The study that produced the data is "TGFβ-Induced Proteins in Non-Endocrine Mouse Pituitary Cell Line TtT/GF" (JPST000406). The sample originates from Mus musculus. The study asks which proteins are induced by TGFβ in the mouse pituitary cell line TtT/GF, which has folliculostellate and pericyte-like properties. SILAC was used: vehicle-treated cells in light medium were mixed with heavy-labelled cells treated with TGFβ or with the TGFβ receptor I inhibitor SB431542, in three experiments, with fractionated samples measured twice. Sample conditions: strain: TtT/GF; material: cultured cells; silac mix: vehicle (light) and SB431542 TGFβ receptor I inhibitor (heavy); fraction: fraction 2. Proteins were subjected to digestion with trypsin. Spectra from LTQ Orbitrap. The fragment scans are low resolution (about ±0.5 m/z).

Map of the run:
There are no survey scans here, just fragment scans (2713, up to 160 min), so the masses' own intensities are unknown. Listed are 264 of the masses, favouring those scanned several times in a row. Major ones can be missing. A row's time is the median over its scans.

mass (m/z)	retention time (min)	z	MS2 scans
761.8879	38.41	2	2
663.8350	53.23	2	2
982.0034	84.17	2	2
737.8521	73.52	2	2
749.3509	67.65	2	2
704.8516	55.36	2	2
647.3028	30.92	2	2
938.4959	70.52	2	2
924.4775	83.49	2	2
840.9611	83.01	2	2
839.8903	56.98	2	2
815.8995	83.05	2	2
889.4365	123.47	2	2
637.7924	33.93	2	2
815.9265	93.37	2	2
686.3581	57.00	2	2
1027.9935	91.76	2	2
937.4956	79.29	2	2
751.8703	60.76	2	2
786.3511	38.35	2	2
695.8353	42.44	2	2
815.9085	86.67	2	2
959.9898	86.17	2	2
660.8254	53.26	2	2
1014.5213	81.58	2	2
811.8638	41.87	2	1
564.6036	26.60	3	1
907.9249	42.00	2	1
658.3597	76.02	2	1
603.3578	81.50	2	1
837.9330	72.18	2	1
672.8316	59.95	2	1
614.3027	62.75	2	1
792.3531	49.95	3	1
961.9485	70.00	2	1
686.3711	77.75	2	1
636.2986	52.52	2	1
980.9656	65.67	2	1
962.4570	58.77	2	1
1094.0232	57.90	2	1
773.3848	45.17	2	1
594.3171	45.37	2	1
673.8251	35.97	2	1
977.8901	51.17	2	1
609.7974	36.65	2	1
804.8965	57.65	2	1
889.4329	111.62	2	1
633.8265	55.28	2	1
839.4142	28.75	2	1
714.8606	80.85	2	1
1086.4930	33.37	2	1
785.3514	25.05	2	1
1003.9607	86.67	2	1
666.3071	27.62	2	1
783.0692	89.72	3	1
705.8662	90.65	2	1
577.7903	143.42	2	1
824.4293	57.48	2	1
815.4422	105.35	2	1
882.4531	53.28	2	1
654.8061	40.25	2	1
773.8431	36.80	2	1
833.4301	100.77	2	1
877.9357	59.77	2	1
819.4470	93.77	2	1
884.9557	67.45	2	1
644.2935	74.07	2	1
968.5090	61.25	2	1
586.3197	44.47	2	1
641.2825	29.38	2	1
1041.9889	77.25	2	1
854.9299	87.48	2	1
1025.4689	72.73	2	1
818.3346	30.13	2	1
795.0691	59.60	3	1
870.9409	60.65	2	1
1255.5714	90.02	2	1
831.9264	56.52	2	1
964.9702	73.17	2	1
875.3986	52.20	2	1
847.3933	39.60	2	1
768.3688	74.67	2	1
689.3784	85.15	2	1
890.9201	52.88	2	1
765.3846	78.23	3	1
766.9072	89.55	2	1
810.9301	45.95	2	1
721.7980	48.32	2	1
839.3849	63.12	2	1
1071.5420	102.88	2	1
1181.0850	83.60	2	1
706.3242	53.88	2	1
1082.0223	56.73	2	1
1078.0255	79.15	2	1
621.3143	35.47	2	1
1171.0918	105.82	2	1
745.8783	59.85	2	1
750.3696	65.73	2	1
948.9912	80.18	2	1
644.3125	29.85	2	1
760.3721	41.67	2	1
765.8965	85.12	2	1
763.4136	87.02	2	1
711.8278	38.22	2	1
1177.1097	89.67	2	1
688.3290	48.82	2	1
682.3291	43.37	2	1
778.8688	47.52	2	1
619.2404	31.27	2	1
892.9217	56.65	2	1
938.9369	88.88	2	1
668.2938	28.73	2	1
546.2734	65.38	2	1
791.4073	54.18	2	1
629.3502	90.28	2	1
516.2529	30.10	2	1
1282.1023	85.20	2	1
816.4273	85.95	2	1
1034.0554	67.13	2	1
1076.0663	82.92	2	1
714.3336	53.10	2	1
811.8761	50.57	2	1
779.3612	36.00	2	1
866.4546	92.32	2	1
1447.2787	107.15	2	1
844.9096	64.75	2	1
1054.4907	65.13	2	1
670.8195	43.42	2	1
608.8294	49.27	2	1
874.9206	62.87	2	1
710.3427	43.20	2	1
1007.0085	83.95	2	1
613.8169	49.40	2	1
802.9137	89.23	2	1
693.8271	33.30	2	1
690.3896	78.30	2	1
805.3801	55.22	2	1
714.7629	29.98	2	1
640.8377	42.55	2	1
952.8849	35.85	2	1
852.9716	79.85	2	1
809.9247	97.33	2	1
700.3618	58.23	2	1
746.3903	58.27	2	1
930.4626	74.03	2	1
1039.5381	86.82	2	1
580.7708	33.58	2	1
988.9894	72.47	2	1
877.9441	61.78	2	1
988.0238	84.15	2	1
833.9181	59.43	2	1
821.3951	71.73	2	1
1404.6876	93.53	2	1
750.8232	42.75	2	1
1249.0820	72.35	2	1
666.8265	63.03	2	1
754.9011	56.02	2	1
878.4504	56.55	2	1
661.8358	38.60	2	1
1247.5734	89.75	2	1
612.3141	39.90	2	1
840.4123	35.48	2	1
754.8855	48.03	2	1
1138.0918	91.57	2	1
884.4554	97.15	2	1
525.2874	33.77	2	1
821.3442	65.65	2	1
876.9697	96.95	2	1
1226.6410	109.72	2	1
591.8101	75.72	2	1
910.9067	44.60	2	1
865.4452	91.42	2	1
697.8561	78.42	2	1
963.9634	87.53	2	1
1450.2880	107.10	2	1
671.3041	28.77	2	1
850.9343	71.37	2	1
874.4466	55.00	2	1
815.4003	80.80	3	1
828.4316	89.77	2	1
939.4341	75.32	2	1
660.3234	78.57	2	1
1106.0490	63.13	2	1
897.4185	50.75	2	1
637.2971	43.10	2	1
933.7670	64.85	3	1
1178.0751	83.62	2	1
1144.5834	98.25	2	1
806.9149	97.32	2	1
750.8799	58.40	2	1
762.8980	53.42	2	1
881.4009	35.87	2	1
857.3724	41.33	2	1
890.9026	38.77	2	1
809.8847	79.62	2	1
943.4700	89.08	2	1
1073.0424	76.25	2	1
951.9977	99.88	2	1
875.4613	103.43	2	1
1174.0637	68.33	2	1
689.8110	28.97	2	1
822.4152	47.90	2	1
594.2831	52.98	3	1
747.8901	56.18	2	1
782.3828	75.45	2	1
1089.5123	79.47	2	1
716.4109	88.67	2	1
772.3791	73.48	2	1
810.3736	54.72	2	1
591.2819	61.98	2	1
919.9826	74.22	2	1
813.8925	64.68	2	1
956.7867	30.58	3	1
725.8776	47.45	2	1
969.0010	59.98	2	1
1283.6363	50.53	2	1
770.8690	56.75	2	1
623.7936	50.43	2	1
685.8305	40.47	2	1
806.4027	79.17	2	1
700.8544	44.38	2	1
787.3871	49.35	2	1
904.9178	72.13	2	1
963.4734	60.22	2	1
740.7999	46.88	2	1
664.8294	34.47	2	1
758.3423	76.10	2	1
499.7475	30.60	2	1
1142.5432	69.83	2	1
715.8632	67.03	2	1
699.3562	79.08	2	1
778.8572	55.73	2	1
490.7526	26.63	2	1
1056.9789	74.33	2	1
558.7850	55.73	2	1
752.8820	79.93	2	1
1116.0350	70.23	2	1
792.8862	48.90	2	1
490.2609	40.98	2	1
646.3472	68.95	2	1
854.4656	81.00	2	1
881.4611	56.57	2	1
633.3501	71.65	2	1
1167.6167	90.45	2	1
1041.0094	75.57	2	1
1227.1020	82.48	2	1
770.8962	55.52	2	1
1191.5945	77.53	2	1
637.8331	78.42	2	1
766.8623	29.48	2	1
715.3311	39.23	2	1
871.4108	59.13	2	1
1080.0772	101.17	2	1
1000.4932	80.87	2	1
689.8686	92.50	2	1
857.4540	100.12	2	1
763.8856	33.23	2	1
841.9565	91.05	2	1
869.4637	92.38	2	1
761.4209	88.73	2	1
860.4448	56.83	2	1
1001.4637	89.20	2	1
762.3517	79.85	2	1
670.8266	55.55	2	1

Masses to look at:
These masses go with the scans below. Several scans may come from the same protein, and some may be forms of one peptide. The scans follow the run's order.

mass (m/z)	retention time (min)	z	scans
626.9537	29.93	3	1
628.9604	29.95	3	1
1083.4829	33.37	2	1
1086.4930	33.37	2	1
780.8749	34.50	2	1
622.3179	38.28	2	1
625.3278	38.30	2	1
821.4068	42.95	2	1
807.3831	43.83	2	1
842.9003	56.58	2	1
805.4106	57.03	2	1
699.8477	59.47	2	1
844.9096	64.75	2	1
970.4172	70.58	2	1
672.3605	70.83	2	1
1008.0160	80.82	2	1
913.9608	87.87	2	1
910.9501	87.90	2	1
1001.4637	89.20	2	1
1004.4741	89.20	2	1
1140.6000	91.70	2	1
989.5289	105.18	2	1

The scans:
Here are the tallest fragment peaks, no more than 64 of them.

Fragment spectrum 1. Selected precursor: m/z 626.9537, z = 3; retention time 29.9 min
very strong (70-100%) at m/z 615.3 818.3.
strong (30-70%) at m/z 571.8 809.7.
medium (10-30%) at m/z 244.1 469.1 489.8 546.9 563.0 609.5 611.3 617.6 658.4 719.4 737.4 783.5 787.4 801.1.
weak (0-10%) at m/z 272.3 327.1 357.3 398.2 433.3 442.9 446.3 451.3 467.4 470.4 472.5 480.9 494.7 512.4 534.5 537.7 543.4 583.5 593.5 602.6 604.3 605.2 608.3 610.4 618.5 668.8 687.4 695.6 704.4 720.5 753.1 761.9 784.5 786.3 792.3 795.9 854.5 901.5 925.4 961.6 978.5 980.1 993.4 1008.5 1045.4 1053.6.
Candidates, best first:
  QHLENDPGSNEDADIPK	near certain, 99%
From: Thioredoxin-like protein 1 (Txnl1, Q8CDN6)
Ions assigned:
244.1,y2
357.3,y3
472.5,y4
543.4,y5
272.3,y5++
658.4,y6
787.4,y7
901.5,y8
451.3,y8++
571.8,y11++
737.4,b6
446.3,b8++
978.5,b9
489.8,b9++
546.9,b10++
611.3,b11++
704.4,b13++
761.9,b14++
818.3,b15++
563.0,y11-H2O++
719.4,b6-H2O
753.1,b14-H2O++
809.7,b15-H2O++

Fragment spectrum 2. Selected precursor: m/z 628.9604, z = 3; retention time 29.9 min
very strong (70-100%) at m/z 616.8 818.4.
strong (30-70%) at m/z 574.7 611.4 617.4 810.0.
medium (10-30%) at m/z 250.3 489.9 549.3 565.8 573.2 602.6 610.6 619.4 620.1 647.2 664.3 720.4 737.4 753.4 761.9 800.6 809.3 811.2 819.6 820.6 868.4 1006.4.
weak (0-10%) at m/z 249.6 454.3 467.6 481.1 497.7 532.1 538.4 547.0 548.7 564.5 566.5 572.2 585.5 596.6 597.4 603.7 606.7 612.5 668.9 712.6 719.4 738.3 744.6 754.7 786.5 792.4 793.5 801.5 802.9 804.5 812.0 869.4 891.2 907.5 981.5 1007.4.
Against scan 1, this peptide measures about 6.02 Da heavier. Shared peaks include that scan's b6, b9++, b10++, b11++, b14++ and b15++. Moved by the same mass: scan 1's y2 to 250.3, y5 to 549.3, y6 to 664.3, y7 to 793.5, y8 to 907.5.
Candidates, best first:
  QHLENDPGSNEDADIPK[Label:13C(6)]	near certain, 99%
From: Thioredoxin-like protein 1 (Txnl1, Q8CDN6)
Ions assigned:
250.3,y2
549.3,y5
664.3,y6
793.5,y7
907.5,y8
454.3,y8++
497.7,y9++
574.7,y11++
737.4,b6
489.9,b9++
547.0,b10++
611.4,b11++
668.9,b12++
761.9,b14++
818.4,b15++
565.8,y11-H2O++
719.4,b6-H2O
720.4,b6-NH3
809.3,b15-H2O++
738.3,b6 iso1

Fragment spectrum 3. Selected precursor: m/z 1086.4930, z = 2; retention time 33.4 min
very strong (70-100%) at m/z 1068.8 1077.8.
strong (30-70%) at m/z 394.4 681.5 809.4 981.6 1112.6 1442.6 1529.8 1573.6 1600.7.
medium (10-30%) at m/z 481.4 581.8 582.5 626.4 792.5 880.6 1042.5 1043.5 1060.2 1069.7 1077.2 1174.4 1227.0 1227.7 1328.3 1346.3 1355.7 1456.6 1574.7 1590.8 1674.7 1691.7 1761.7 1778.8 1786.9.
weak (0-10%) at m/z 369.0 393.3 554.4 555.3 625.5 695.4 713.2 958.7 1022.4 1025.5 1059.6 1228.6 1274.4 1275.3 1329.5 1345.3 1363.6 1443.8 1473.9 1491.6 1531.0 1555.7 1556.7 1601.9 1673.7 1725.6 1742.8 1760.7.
Candidates, best first:
  QQEGEASSQDMTAQVTSPSGK[Label:13C(6)]	near certain, 99%
From: Filamin-C (Flnc, Q8VHX6)
Ions assigned:
394.4,y4
481.4,y5
582.5,y6
681.5,y7
809.4,y8
880.6,y9
981.6,y10
1112.6,y11
1227.7,y12
1355.7,y13
1442.6,y14
1529.8,y15
1600.7,y16
1786.9,y18
958.7,y19++
1022.4,y20++
1060.2,b10
1363.6,b13
1491.6,b14
1590.8,b15
1691.7,b16
1778.8,b17
792.5,y8-NH3
369.0,b3-NH3
554.4,b5-H2O
625.5,b6-H2O
626.4,b6-NH3
713.2,b7-NH3
1042.5,b10-H2O
1043.5,b10-NH3
1174.4,b11-NH3
1274.4,b12-H2O
1573.6,b15-NH3
1673.7,b16-H2O
1674.7,b16-NH3
1760.7,b17-H2O
1761.7,b17-NH3
1077.8,precursor-H2O++
1228.6,y12 iso1
1531.0,y15 iso1
1574.7,b15-NH3 iso1
1601.9,y16 iso1

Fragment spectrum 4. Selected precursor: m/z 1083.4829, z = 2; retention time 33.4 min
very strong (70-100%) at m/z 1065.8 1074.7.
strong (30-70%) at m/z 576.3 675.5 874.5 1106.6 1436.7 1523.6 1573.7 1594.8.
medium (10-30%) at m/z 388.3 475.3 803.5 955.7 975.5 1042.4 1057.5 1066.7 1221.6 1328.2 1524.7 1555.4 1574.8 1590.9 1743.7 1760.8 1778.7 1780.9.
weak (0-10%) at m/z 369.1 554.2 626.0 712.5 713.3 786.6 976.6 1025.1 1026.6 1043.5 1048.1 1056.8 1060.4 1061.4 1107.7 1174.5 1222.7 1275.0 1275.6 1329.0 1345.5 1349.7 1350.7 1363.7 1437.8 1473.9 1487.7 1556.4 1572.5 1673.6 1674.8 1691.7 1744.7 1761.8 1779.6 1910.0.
Relative to scan 3, the neutral mass is about 6.02 Da lighter. Recurring here: that scan's b10, b13, b16 and b17. Moved by the same mass: that scan's y4 to 388.3, y5 to 475.3, y6 to 576.3, y8 to 803.5, y9 to 874.5.
Candidates, best first:
  QQEGEASSQDMTAQVTSPSGK	near certain, 99%
From: Filamin-C (Flnc, Q8VHX6)
Ions assigned:
388.3,y4
475.3,y5
576.3,y6
803.5,y8
874.5,y9
975.5,y10
1106.6,y11
1221.6,y12
1349.7,y13
1436.7,y14
1523.6,y15
1594.8,y16
1780.9,y18
1910.0,y19
955.7,y19++
1060.4,b10
1363.7,b13
1691.7,b16
1778.7,b17
786.6,y8-NH3
369.1,b3-NH3
554.2,b5-H2O
713.3,b7-NH3
1042.4,b10-H2O
1174.5,b11-NH3
1275.6,b12-NH3
1345.5,b13-H2O
1573.7,b15-NH3
1673.6,b16-H2O
1760.8,b17-H2O
675.5,y7 or y13++
1074.7,precursor-H2O++
976.6,y10 iso1
1043.5,b10-H2O iso1
1107.7,y11 iso1
1222.7,y12 iso1
1350.7,y13 iso1
1437.8,y14 iso1
1524.7,y15 iso1
1574.8,b15-NH3 iso1
1779.6,b17 iso1

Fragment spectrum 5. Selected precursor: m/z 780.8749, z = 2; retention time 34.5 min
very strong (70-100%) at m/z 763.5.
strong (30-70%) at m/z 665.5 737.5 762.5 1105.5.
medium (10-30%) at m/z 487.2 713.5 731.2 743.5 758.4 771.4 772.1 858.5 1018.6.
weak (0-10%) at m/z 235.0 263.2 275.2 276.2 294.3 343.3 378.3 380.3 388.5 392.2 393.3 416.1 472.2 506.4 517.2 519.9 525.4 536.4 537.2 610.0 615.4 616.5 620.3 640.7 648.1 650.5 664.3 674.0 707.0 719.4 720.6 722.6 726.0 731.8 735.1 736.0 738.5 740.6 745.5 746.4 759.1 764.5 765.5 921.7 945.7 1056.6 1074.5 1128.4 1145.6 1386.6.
Candidates, best first:
  VDQISC[Carbamidomethyl]DQQALQR	near certain, 99%
From: Nesprin-3 (Syne3, Q4FZC9)
Ions assigned:
487.2,y4
615.4,y5
743.5,y6
858.5,y7
1018.6,y8
1105.5,y9
610.0,y10++
674.0,y11++
731.2,y12++
343.3,b3
1074.5,b9
1145.6,b10
1386.6,b12
525.4,b5-H2O
1056.6,b9-H2O
1128.4,b10-NH3
772.1,precursor-H2O++
616.5,y5 iso1

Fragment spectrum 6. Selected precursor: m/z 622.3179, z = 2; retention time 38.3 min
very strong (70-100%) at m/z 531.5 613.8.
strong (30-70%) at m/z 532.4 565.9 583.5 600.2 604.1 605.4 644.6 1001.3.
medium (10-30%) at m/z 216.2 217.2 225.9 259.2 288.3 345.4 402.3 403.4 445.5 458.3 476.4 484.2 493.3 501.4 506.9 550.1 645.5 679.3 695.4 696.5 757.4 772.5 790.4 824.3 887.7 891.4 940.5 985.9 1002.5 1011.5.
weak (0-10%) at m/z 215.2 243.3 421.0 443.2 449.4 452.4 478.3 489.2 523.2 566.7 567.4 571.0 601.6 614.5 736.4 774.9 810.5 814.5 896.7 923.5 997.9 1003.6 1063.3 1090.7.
Candidates, best first:
  LENDQIENLR	near certain, 99%
From: Methionine--tRNA ligase, cytoplasmic (Mars1, Q68FL6)
Ions assigned:
288.3,y2
402.3,y3
531.5,y4
644.6,y5
772.5,y6
887.7,y7
1001.3,y8
501.4,y8++
565.9,y9++
243.3,b2
600.2,b5
695.4,b6-H2O
696.5,b6-NH3
824.3,b7-H2O
215.2,a2
814.5,a7
613.8,precursor-H2O++
645.5,y5 iso1
1002.5,y8 iso1

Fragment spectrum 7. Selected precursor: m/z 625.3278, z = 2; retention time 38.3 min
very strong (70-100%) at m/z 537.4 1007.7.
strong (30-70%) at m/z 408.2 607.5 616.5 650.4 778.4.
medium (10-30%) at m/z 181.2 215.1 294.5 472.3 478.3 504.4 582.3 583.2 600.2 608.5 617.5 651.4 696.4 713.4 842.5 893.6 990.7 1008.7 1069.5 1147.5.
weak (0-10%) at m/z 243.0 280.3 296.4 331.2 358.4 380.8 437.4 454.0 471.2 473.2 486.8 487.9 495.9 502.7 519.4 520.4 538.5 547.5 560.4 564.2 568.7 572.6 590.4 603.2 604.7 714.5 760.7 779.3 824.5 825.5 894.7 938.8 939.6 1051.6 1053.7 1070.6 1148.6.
Compared with scan 6, this peptide measures about 6.02 Da heavier. Shared peaks include that scan's b2 and b5. Moved by the same mass: that scan's y2 to 294.5, y3 to 408.2, y4 to 537.4, y5 to 650.4, y6 to 778.4.
Candidates, best first:
  LENDQIENLR[Label:13C(6)]	near certain, 99%
From: Methionine--tRNA ligase, cytoplasmic (Mars1, Q68FL6)
Ions assigned:
181.2,y1
294.5,y2
408.2,y3
537.4,y4
650.4,y5
778.4,y6
893.6,y7
1007.7,y8
504.4,y8++
243.0,b2
472.3,b4
600.2,b5
713.4,b6
842.5,b7
1069.5,b9
519.4,y4-H2O
520.4,y4-NH3
582.3,b5-H2O
696.4,b6-NH3
824.5,b7-H2O
1051.6,b9-H2O
215.1,a2
616.5,precursor-H2O++
473.2,b4 iso1
538.5,y4 iso1
651.4,y5 iso1
779.3,y6 iso1
894.7,y7 iso1
1008.7,y8 iso1
1070.6,b9 iso1

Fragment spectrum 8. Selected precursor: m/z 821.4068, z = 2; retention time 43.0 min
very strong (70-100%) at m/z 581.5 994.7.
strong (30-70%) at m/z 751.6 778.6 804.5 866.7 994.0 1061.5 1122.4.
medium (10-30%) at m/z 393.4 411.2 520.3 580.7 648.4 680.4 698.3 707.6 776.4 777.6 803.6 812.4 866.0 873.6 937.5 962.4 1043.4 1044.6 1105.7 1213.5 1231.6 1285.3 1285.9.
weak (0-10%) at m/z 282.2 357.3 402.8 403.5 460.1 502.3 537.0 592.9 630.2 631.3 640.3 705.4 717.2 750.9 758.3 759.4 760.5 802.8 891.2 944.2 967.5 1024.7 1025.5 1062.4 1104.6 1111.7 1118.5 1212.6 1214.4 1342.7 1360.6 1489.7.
Candidates, best first:
  IDQYQGADAVGLEEK[Label:13C(6)]	near certain, 99%
From: Thioredoxin-like protein 1 (Txnl1, Q8CDN6)
Ions assigned:
282.2,y2
411.2,y3
581.5,y5
680.4,y6
751.6,y7
866.7,y8
937.5,y9
994.7,y10
1122.4,y11
707.6,y13++
357.3,b3
520.3,b4
648.4,b5
705.4,b6
776.4,b7
891.2,b8
962.4,b9
1061.5,b10
1118.5,b11
1231.6,b12
1360.6,b13
1489.7,b14
393.4,y3-H2O
1104.6,y11-H2O
502.3,b4-H2O
630.2,b5-H2O
631.3,b5-NH3
758.3,b7-H2O
759.4,b7-NH3
1043.4,b10-H2O
1213.5,b12-H2O
1342.7,b13-H2O
812.4,precursor-H2O++
760.5,b7-NH3 iso1
1062.4,b10 iso1
1214.4,b12-H2O iso1

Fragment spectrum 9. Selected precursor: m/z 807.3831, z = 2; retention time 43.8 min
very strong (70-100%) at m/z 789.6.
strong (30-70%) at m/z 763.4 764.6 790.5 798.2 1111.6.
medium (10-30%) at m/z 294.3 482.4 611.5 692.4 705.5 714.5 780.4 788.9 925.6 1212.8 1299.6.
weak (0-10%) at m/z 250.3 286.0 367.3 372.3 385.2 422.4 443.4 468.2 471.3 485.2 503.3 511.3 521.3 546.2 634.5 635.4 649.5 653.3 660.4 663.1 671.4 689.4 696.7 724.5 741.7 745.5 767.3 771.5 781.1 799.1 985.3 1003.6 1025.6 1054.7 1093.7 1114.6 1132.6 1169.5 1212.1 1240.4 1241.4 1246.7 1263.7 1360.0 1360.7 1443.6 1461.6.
Candidates, best first:
  GEQSTGENSLEDLTK[Label:13C(6)]	near certain, 99%
From: Arf-GAP with SH3 domain, ANK repeat and PH domain-containing protein 1 (Asap1, Q9QWY8)
Ions assigned:
367.3,y3
482.4,y4
611.5,y5
724.5,y6
925.6,y8
1054.7,y9
1111.6,y10
1212.8,y11
1299.6,y12
714.5,y13++
503.3,b5
689.4,b7
1003.6,b10
1132.6,b11
1360.7,b13
1461.6,b14
1093.7,y10-H2O
705.5,y13-H2O++
385.2,b4-NH3
485.2,b5-H2O
671.4,b7-H2O
1114.6,b11-H2O
798.2,precursor-H2O++

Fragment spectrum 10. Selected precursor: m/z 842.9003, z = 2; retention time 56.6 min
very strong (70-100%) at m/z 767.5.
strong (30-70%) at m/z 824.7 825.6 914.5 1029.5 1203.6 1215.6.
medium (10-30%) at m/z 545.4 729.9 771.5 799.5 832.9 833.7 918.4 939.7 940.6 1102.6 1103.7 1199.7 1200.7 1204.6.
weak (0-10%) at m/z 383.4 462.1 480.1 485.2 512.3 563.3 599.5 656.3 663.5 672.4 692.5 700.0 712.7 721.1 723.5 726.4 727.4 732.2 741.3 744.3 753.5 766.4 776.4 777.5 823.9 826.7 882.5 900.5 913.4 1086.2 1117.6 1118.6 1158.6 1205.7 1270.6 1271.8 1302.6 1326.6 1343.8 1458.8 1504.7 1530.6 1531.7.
Candidates, best first:
  ILDQGEDFPASEMAR[Label:13C(6)]	near certain, 99%
From: Endoplasmic reticulum resident protein 29 (Erp29, P57759)
Ions assigned:
383.4,y3
512.3,y4
599.5,y5
767.5,y7
914.5,y8
1029.5,y9
1158.6,y10
1215.6,y11
1343.8,y12
672.4,y12++
1458.8,y13
729.9,y13++
656.3,b6
771.5,b7
918.4,b8
1302.6,b12
1504.7,b14
1326.6,y12-NH3
663.5,y12-H2O++
753.5,b7-H2O
900.5,b8-H2O

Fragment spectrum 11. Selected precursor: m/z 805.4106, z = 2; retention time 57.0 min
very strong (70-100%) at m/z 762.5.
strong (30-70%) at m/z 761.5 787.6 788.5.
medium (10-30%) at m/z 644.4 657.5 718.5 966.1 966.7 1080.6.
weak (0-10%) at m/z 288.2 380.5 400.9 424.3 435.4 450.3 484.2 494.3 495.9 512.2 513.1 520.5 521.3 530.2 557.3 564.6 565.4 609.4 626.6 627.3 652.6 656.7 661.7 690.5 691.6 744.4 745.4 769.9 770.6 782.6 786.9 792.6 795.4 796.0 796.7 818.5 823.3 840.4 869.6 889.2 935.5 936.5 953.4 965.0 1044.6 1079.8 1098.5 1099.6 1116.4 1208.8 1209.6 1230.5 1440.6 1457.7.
Candidates, best first:
  DGDLENPVLYNGAVK[Label:13C(6)]	near certain, 99%
From: Endoplasmic reticulum resident protein 29 (Erp29, P57759)
Ions assigned:
494.3,y5
657.5,y6
770.6,y7
435.4,y8++
966.7,y9
1080.6,y10
1209.6,y11
288.2,b3
530.2,b5
644.4,b6
840.4,b8
953.4,b9
1116.4,b10
1230.5,b11
1457.7,b14
512.2,b5-H2O
627.3,b6-NH3
823.3,b8-NH3
935.5,b9-H2O
936.5,b9-NH3

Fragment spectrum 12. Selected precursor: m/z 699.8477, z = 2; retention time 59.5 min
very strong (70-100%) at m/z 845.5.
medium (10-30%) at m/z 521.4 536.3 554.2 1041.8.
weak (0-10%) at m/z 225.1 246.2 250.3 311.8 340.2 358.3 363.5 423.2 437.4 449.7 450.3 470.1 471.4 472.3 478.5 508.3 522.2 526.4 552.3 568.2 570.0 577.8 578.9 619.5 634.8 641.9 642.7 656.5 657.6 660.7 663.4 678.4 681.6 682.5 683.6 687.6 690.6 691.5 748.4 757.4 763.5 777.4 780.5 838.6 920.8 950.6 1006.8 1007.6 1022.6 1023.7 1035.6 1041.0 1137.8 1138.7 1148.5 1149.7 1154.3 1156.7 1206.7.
Candidates, best first:
  ELDPVPEPEAFR	near certain, 99%
From: Transport and Golgi organization protein 1 homolog (Mia3, Q8BI84)
Ions assigned:
619.5,y5
845.5,y7
1041.8,y9
521.4,y9++
1156.7,y10
578.9,y10++
358.3,b3
554.2,b5
780.5,b7
1023.7,y9-H2O
225.1,b2-H2O
340.2,b3-H2O
437.4,b4-H2O
536.3,b5-H2O
1206.7,b11-H2O
526.4,a5

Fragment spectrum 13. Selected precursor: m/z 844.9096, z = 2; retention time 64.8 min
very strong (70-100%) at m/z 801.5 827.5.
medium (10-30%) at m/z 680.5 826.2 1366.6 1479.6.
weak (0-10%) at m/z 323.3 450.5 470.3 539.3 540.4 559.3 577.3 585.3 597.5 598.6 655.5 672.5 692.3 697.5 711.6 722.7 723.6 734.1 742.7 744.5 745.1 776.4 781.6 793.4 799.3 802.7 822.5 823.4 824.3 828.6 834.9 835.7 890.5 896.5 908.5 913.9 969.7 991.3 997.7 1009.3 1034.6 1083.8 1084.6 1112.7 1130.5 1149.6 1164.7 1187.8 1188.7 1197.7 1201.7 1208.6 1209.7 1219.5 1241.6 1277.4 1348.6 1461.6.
Candidates, best first:
  GFNEEDTDTPLFIGK[Label:13C(6)]	near certain, 99%
From: Structural maintenance of chromosomes flexible hinge domain-containing protein 1 (Smchd1, Q6P5D8)
Ions assigned:
323.3,y3
470.3,y4
680.5,y6
781.6,y7
896.5,y8
997.7,y9
1112.7,y10
1241.6,y11
577.3,b5
692.3,b6
793.4,b7
908.5,b8
1009.3,b9
1219.5,b11
1366.6,b12
1479.6,b13
559.3,b5-H2O
776.4,b7-NH3
991.3,b9-H2O
1201.7,b11-H2O
1348.6,b12-H2O
1461.6,b13-H2O
835.7,precursor-H2O++

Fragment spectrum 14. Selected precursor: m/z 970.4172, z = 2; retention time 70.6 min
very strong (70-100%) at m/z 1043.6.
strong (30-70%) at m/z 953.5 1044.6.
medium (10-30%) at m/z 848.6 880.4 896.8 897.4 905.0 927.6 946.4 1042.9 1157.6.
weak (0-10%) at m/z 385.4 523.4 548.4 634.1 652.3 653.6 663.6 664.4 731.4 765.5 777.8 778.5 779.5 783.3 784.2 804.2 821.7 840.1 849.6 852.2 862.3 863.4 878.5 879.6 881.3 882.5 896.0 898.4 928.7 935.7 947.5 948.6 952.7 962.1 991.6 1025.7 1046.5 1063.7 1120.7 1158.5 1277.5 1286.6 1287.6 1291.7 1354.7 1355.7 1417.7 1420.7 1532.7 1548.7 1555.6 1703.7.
Candidates, best first:
  MLYDMENPPADDYFGR[Label:13C(6)]	near certain, 99%
From: Lipoma-preferred partner homolog (Lpp, Q8BFW7)
Ions assigned:
385.4,y3
548.4,y4
663.6,y5
778.5,y6
946.4,y8
1043.6,y9
1157.6,y10
1286.6,y11
1417.7,y12
1532.7,y13
848.6,y14++
905.0,y15++
783.3,b6
897.4,b7
1277.5,b11
1555.6,b13
1025.7,y9-H2O
765.5,b6-H2O
879.6,b7-H2O
880.4,b7-NH3
664.4,y5 iso1
784.2,b6 iso1
881.3,b7-NH3 iso1
898.4,b7 iso1
947.5,y8 iso1
1044.6,y9 iso1
1158.5,y10 iso1
1287.6,y11 iso1

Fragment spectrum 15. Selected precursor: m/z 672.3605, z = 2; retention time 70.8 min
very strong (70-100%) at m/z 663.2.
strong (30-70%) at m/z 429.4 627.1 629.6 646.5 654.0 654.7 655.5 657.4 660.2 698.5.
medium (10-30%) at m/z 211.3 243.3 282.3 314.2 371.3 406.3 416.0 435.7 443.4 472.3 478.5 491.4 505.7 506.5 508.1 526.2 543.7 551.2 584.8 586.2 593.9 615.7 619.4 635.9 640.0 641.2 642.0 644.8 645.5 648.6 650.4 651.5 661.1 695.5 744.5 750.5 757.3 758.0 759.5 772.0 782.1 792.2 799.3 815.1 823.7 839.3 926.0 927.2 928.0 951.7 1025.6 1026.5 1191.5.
Candidates, best first:
  DVQELLTQYTK[Label:13C(6)]	very likely, 95%
From: Signal recognition particle subunit SRP54 (Srp54, P14576)
Ions assigned:
646.5,y5
759.5,y6
472.3,b4
698.5,b6
1191.5,b10
663.2,precursor-H2O++

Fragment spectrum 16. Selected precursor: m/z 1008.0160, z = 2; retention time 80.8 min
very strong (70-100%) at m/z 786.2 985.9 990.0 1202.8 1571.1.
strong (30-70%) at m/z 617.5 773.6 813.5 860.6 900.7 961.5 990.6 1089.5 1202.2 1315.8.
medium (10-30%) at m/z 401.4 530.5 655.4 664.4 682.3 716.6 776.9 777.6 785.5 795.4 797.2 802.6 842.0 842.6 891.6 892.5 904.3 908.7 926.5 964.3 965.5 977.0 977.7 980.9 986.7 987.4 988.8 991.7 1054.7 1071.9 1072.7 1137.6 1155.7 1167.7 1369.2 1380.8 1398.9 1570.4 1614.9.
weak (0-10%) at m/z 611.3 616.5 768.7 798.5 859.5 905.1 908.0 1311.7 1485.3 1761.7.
Candidates, best first:
  ESDLPSAILQTSGVSEFTK[Label:13C(6)]	near certain, 99%
From: Cell division cycle 5-like protein (Cdc5l, Q6A068)
Ions assigned:
401.4,y3
530.5,y4
617.5,y5
716.6,y6
773.6,y7
860.6,y8
961.5,y9
1089.5,y10
1202.8,y11
1315.8,y12
1571.1,y15
786.2,y15++
813.5,b8
926.5,b9
1054.7,b10
1155.7,b11
1398.9,b14
1614.9,b16
1072.7,y10-NH3
611.3,b6-H2O
682.3,b7-H2O
795.4,b8-H2O
908.7,b9-H2O
1137.6,b11-H2O
1380.8,b14-H2O
785.5,a8
842.6,y16++ or y8-H2O

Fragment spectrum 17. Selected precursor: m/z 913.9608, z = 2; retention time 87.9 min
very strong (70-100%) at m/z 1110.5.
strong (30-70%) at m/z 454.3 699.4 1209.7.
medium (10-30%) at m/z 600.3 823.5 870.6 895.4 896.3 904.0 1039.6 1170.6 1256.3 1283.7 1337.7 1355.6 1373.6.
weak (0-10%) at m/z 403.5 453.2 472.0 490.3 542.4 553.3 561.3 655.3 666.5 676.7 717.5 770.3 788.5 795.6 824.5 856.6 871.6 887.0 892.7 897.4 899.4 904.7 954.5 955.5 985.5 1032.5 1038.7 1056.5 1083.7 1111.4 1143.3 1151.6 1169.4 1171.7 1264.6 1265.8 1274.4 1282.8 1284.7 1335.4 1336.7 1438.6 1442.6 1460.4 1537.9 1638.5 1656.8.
Candidates, best first:
  EC[Carbamidomethyl]SLQVAEDELVSTLK[Label:13C(6)]	near certain, 99%
From: Ubiquitin-like protein 4A (Ubl4a, P21126)
Ions assigned:
454.3,y4
553.3,y5
666.5,y6
795.6,y7
1039.6,y9
1110.5,y10
1209.7,y11
1337.7,y12
1537.9,y14
490.3,b4
788.5,b7
1032.5,b9
1373.6,b12
600.3,b5-H2O
699.4,b6-H2O
770.3,b7-H2O
899.4,b8-H2O
1355.6,b12-H2O
1442.6,b13-H2O
1656.8,b15-H2O
1111.4,y10 iso1

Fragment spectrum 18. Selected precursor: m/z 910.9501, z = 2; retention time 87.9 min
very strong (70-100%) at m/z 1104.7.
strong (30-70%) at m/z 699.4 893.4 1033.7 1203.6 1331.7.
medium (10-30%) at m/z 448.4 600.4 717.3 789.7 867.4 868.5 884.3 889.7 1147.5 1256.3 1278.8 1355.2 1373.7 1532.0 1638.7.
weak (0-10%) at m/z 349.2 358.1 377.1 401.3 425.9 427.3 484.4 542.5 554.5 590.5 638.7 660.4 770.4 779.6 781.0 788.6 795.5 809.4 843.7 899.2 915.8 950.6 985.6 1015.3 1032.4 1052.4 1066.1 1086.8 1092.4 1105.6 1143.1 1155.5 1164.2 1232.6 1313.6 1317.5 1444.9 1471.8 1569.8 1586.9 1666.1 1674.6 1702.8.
Against scan 17, the neutral mass is about 6.02 Da lighter. The peaks in common include scan 17's b7, b9 and b12. Shifted by that mass: that scan's y4 to 448.4, y6 to 660.4, y7 to 789.7, y9 to 1033.7, y10 to 1104.7.
Candidates, best first:
  EC[Carbamidomethyl]SLQVAEDELVSTLK	near certain, 99%
From: Ubiquitin-like protein 4A (Ubl4a, P21126)
Ions assigned:
448.4,y4
660.4,y6
789.7,y7
1033.7,y9
1104.7,y10
1203.6,y11
1331.7,y12
1444.9,y13
1532.0,y14
377.1,b3
717.3,b6
788.6,b7
1032.4,b9
1373.7,b12
1086.8,y10-H2O
600.4,b5-H2O
699.4,b6-H2O
770.4,b7-H2O
349.2,a3
590.5,a5
1105.6,y10 iso1

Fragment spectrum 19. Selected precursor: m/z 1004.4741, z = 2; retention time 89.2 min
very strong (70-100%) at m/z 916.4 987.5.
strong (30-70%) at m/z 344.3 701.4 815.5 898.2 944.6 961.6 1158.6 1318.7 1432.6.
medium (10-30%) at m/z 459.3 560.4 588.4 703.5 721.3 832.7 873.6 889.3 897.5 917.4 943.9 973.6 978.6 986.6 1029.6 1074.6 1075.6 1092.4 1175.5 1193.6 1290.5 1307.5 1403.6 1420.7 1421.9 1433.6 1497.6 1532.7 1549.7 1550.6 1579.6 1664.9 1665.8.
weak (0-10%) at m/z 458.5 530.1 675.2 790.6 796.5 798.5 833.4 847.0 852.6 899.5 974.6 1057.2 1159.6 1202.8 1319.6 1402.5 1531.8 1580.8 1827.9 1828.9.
Candidates, best first:
  SLDLFNC[Carbamidomethyl]EITNLEDYR[Label:13C(6)]	near certain, 99%
From: Acidic leucine-rich nuclear phosphoprotein 32 family member E (Anp32e, P97822)
Ions assigned:
344.3,y2
459.3,y3
588.4,y4
701.4,y5
815.5,y6
916.4,y7
1029.6,y8
1158.6,y9
1318.7,y10
1432.6,y11
1579.6,y12
790.6,y12++
847.0,y13++
1092.4,b9
1193.6,b10
1307.5,b11
1420.7,b12
1549.7,b13
1664.9,b14
1827.9,b15
798.5,y6-NH3
899.5,y7-NH3
833.4,b7-NH3
1074.6,b9-H2O
1175.5,b10-H2O
1290.5,b11-NH3
1403.6,b12-NH3
1531.8,b13-H2O
1532.7,b13-NH3
917.4,y7 iso1
1075.6,b9-H2O iso1
1159.6,y9 iso1
1319.6,y10 iso1
1421.9,b12 iso1
1433.6,y11 iso1
1550.6,b13 iso1
1580.8,y12 iso1
1665.8,b14 iso1
1828.9,b15 iso1

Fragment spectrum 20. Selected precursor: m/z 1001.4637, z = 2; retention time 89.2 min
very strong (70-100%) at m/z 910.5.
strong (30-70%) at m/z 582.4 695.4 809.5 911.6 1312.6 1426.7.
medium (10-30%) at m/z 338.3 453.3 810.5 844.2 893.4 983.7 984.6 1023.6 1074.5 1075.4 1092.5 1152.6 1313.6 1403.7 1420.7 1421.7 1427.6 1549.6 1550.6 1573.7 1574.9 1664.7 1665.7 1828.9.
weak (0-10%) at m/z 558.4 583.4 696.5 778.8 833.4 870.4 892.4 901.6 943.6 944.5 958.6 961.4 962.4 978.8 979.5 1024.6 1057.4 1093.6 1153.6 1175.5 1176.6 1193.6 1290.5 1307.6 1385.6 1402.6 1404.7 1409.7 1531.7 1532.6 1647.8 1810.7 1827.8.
Compared with scan 19, the neutral mass is about 6.02 Da lighter. Shared peaks include scan 19's b9, b10, b11, b12, b14 and b15. Shifted by that mass: that scan's y2 to 338.3, y3 to 453.3, y4 to 582.4, y5 to 695.4, y6 to 809.5.
Candidates, best first:
  SLDLFNC[Carbamidomethyl]EITNLEDYR	near certain, 99%
From: Acidic leucine-rich nuclear phosphoprotein 32 family member E (Anp32e, P97822)
Ions assigned:
338.3,y2
453.3,y3
582.4,y4
695.4,y5
809.5,y6
910.5,y7
1023.6,y8
1152.6,y9
1312.6,y10
1426.7,y11
1573.7,y12
844.2,y13++
901.6,y14++
979.5,b8
1092.5,b9
1193.6,b10
1307.6,b11
1420.7,b12
1664.7,b14
1827.8,b15
893.4,y7-NH3
1409.7,y11-NH3
558.4,b5-H2O
833.4,b7-NH3
961.4,b8-H2O
1175.5,b10-H2O
1290.5,b11-NH3
1403.7,b12-NH3
1531.7,b13-H2O
1647.8,b14-NH3
1810.7,b15-NH3
583.4,y4 iso1
696.5,y5 iso1
810.5,y6 iso1
911.6,y7 iso1
1024.6,y8 iso1
1093.6,b9 iso1
1153.6,y9 iso1
1313.6,y10 iso1
1404.7,b12-NH3 iso1
1421.7,b12 iso1
1427.6,y11 iso1
1574.9,y12 iso1
1665.7,b14 iso1
1828.9,b15 iso1

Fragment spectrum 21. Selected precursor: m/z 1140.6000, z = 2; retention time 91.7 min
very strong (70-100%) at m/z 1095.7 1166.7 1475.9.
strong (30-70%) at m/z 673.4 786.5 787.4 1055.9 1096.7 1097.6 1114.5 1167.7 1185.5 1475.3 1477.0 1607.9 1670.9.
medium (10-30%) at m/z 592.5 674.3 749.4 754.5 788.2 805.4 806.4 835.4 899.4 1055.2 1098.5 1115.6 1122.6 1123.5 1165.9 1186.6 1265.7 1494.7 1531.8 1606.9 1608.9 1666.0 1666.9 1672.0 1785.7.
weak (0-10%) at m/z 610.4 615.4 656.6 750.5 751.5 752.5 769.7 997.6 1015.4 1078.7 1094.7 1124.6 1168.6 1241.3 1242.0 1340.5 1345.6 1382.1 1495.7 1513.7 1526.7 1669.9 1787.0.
Candidates, best first:
  EVTDTQMPLVAPVILPEMYK[Label:13C(6)]	very likely, 90%
From: Importin-9 (Ipo9, Q91YE6)
Ions assigned:
673.4,y5
786.5,y6
899.4,y7
1095.7,y9
1166.7,y10
1265.7,y11
1475.9,y13
1606.9,y14
805.4,b7
1015.4,b9
1114.5,b10
1185.5,b11
1494.7,b14
1607.9,b15
1078.7,y9-NH3
787.4,b7-H2O
997.6,b9-H2O
806.4,b7 iso1
1096.7,y9 iso1
1115.6,b10 iso1
1167.7,y10 iso1
1186.6,b11 iso1
1477.0,y13 iso1
1495.7,b14 iso1
1608.9,b15 iso1

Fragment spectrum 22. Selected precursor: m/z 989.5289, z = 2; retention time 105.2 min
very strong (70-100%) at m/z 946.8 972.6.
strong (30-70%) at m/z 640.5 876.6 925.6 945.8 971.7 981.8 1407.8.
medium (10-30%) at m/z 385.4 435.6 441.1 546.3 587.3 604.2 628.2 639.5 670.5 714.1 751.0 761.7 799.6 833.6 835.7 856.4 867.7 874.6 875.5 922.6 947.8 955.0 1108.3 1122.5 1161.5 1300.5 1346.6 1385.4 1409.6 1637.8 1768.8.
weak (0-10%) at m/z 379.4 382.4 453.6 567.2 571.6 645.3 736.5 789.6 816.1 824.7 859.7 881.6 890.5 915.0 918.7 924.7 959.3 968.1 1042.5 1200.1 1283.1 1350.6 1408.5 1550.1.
Candidates, best first:
  VLPLEALVTDAGEVTEMGK[Label:13C(6)]	near certain, 99%
From: Stalled ribosome sensor GCN1 (Gcn1, E9PVA8)
Ions assigned:
670.5,y6
799.6,y7
856.4,y8
1042.5,y10
714.1,y14++
736.5,b7
835.7,b8
1122.5,b11
1407.8,b14
1637.8,b16
1768.8,b17
874.6,y17-H2O++

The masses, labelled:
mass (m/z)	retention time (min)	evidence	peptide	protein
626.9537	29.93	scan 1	QHLENDPGSNEDADIPK	Txnl1
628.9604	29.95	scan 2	QHLENDPGSNEDADIPK[Label:13C(6)]	Txnl1
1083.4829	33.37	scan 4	QQEGEASSQDMTAQVTSPSGK	Flnc
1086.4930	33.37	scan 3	QQEGEASSQDMTAQVTSPSGK[Label:13C(6)]	Flnc
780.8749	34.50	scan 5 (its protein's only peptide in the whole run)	VDQISC[Carbamidomethyl]DQQALQR	Syne3 (rests on one peptide)
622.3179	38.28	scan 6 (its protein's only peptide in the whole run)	LENDQIENLR	Mars1 (rests on one peptide)
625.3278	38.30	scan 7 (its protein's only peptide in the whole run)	LENDQIENLR[Label:13C(6)]	Mars1 (rests on one peptide)
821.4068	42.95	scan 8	IDQYQGADAVGLEEK[Label:13C(6)]	Txnl1
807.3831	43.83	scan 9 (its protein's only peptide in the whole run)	GEQSTGENSLEDLTK[Label:13C(6)]	Asap1 (rests on one peptide)
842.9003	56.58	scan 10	ILDQGEDFPASEMAR[Label:13C(6)]	Erp29
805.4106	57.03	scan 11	DGDLENPVLYNGAVK[Label:13C(6)]	Erp29
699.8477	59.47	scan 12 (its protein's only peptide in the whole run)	ELDPVPEPEAFR	Mia3 (rests on one peptide)
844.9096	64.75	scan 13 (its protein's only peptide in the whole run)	GFNEEDTDTPLFIGK[Label:13C(6)]	Smchd1 (rests on one peptide)
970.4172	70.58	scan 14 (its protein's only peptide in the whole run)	MLYDMENPPADDYFGR[Label:13C(6)]	Lpp (rests on one peptide)
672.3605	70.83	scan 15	DVQELLTQYTK[Label:13C(6)]	Srp54
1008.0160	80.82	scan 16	ESDLPSAILQTSGVSEFTK[Label:13C(6)]	Cdc5l
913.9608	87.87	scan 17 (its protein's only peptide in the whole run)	EC[Carbamidomethyl]SLQVAEDELVSTLK[Label:13C(6)]	Ubl4a (rests on one peptide)
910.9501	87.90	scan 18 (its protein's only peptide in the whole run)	EC[Carbamidomethyl]SLQVAEDELVSTLK	Ubl4a (rests on one peptide)
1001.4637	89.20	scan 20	SLDLFNC[Carbamidomethyl]EITNLEDYR	Anp32e
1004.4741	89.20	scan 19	SLDLFNC[Carbamidomethyl]EITNLEDYR[Label:13C(6)]	Anp32e
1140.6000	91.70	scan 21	EVTDTQMPLVAPVILPEMYK[Label:13C(6)]	Ipo9
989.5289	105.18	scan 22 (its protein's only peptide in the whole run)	VLPLEALVTDAGEVTEMGK[Label:13C(6)]	Gcn1 (rests on one peptide)

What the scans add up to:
- Scans 1, 2 and 8: 2 peptides of Thioredoxin-like protein 1 (Txnl1, Q8CDN6). These scans cover residues 88-102 and 105-121 of its 289 residues.
- Scans 10 and 11: 2 peptides of Endoplasmic reticulum resident protein 29 (Erp29, P57759). These scans cover residues 125-139 and 211-225 of its 262 residues.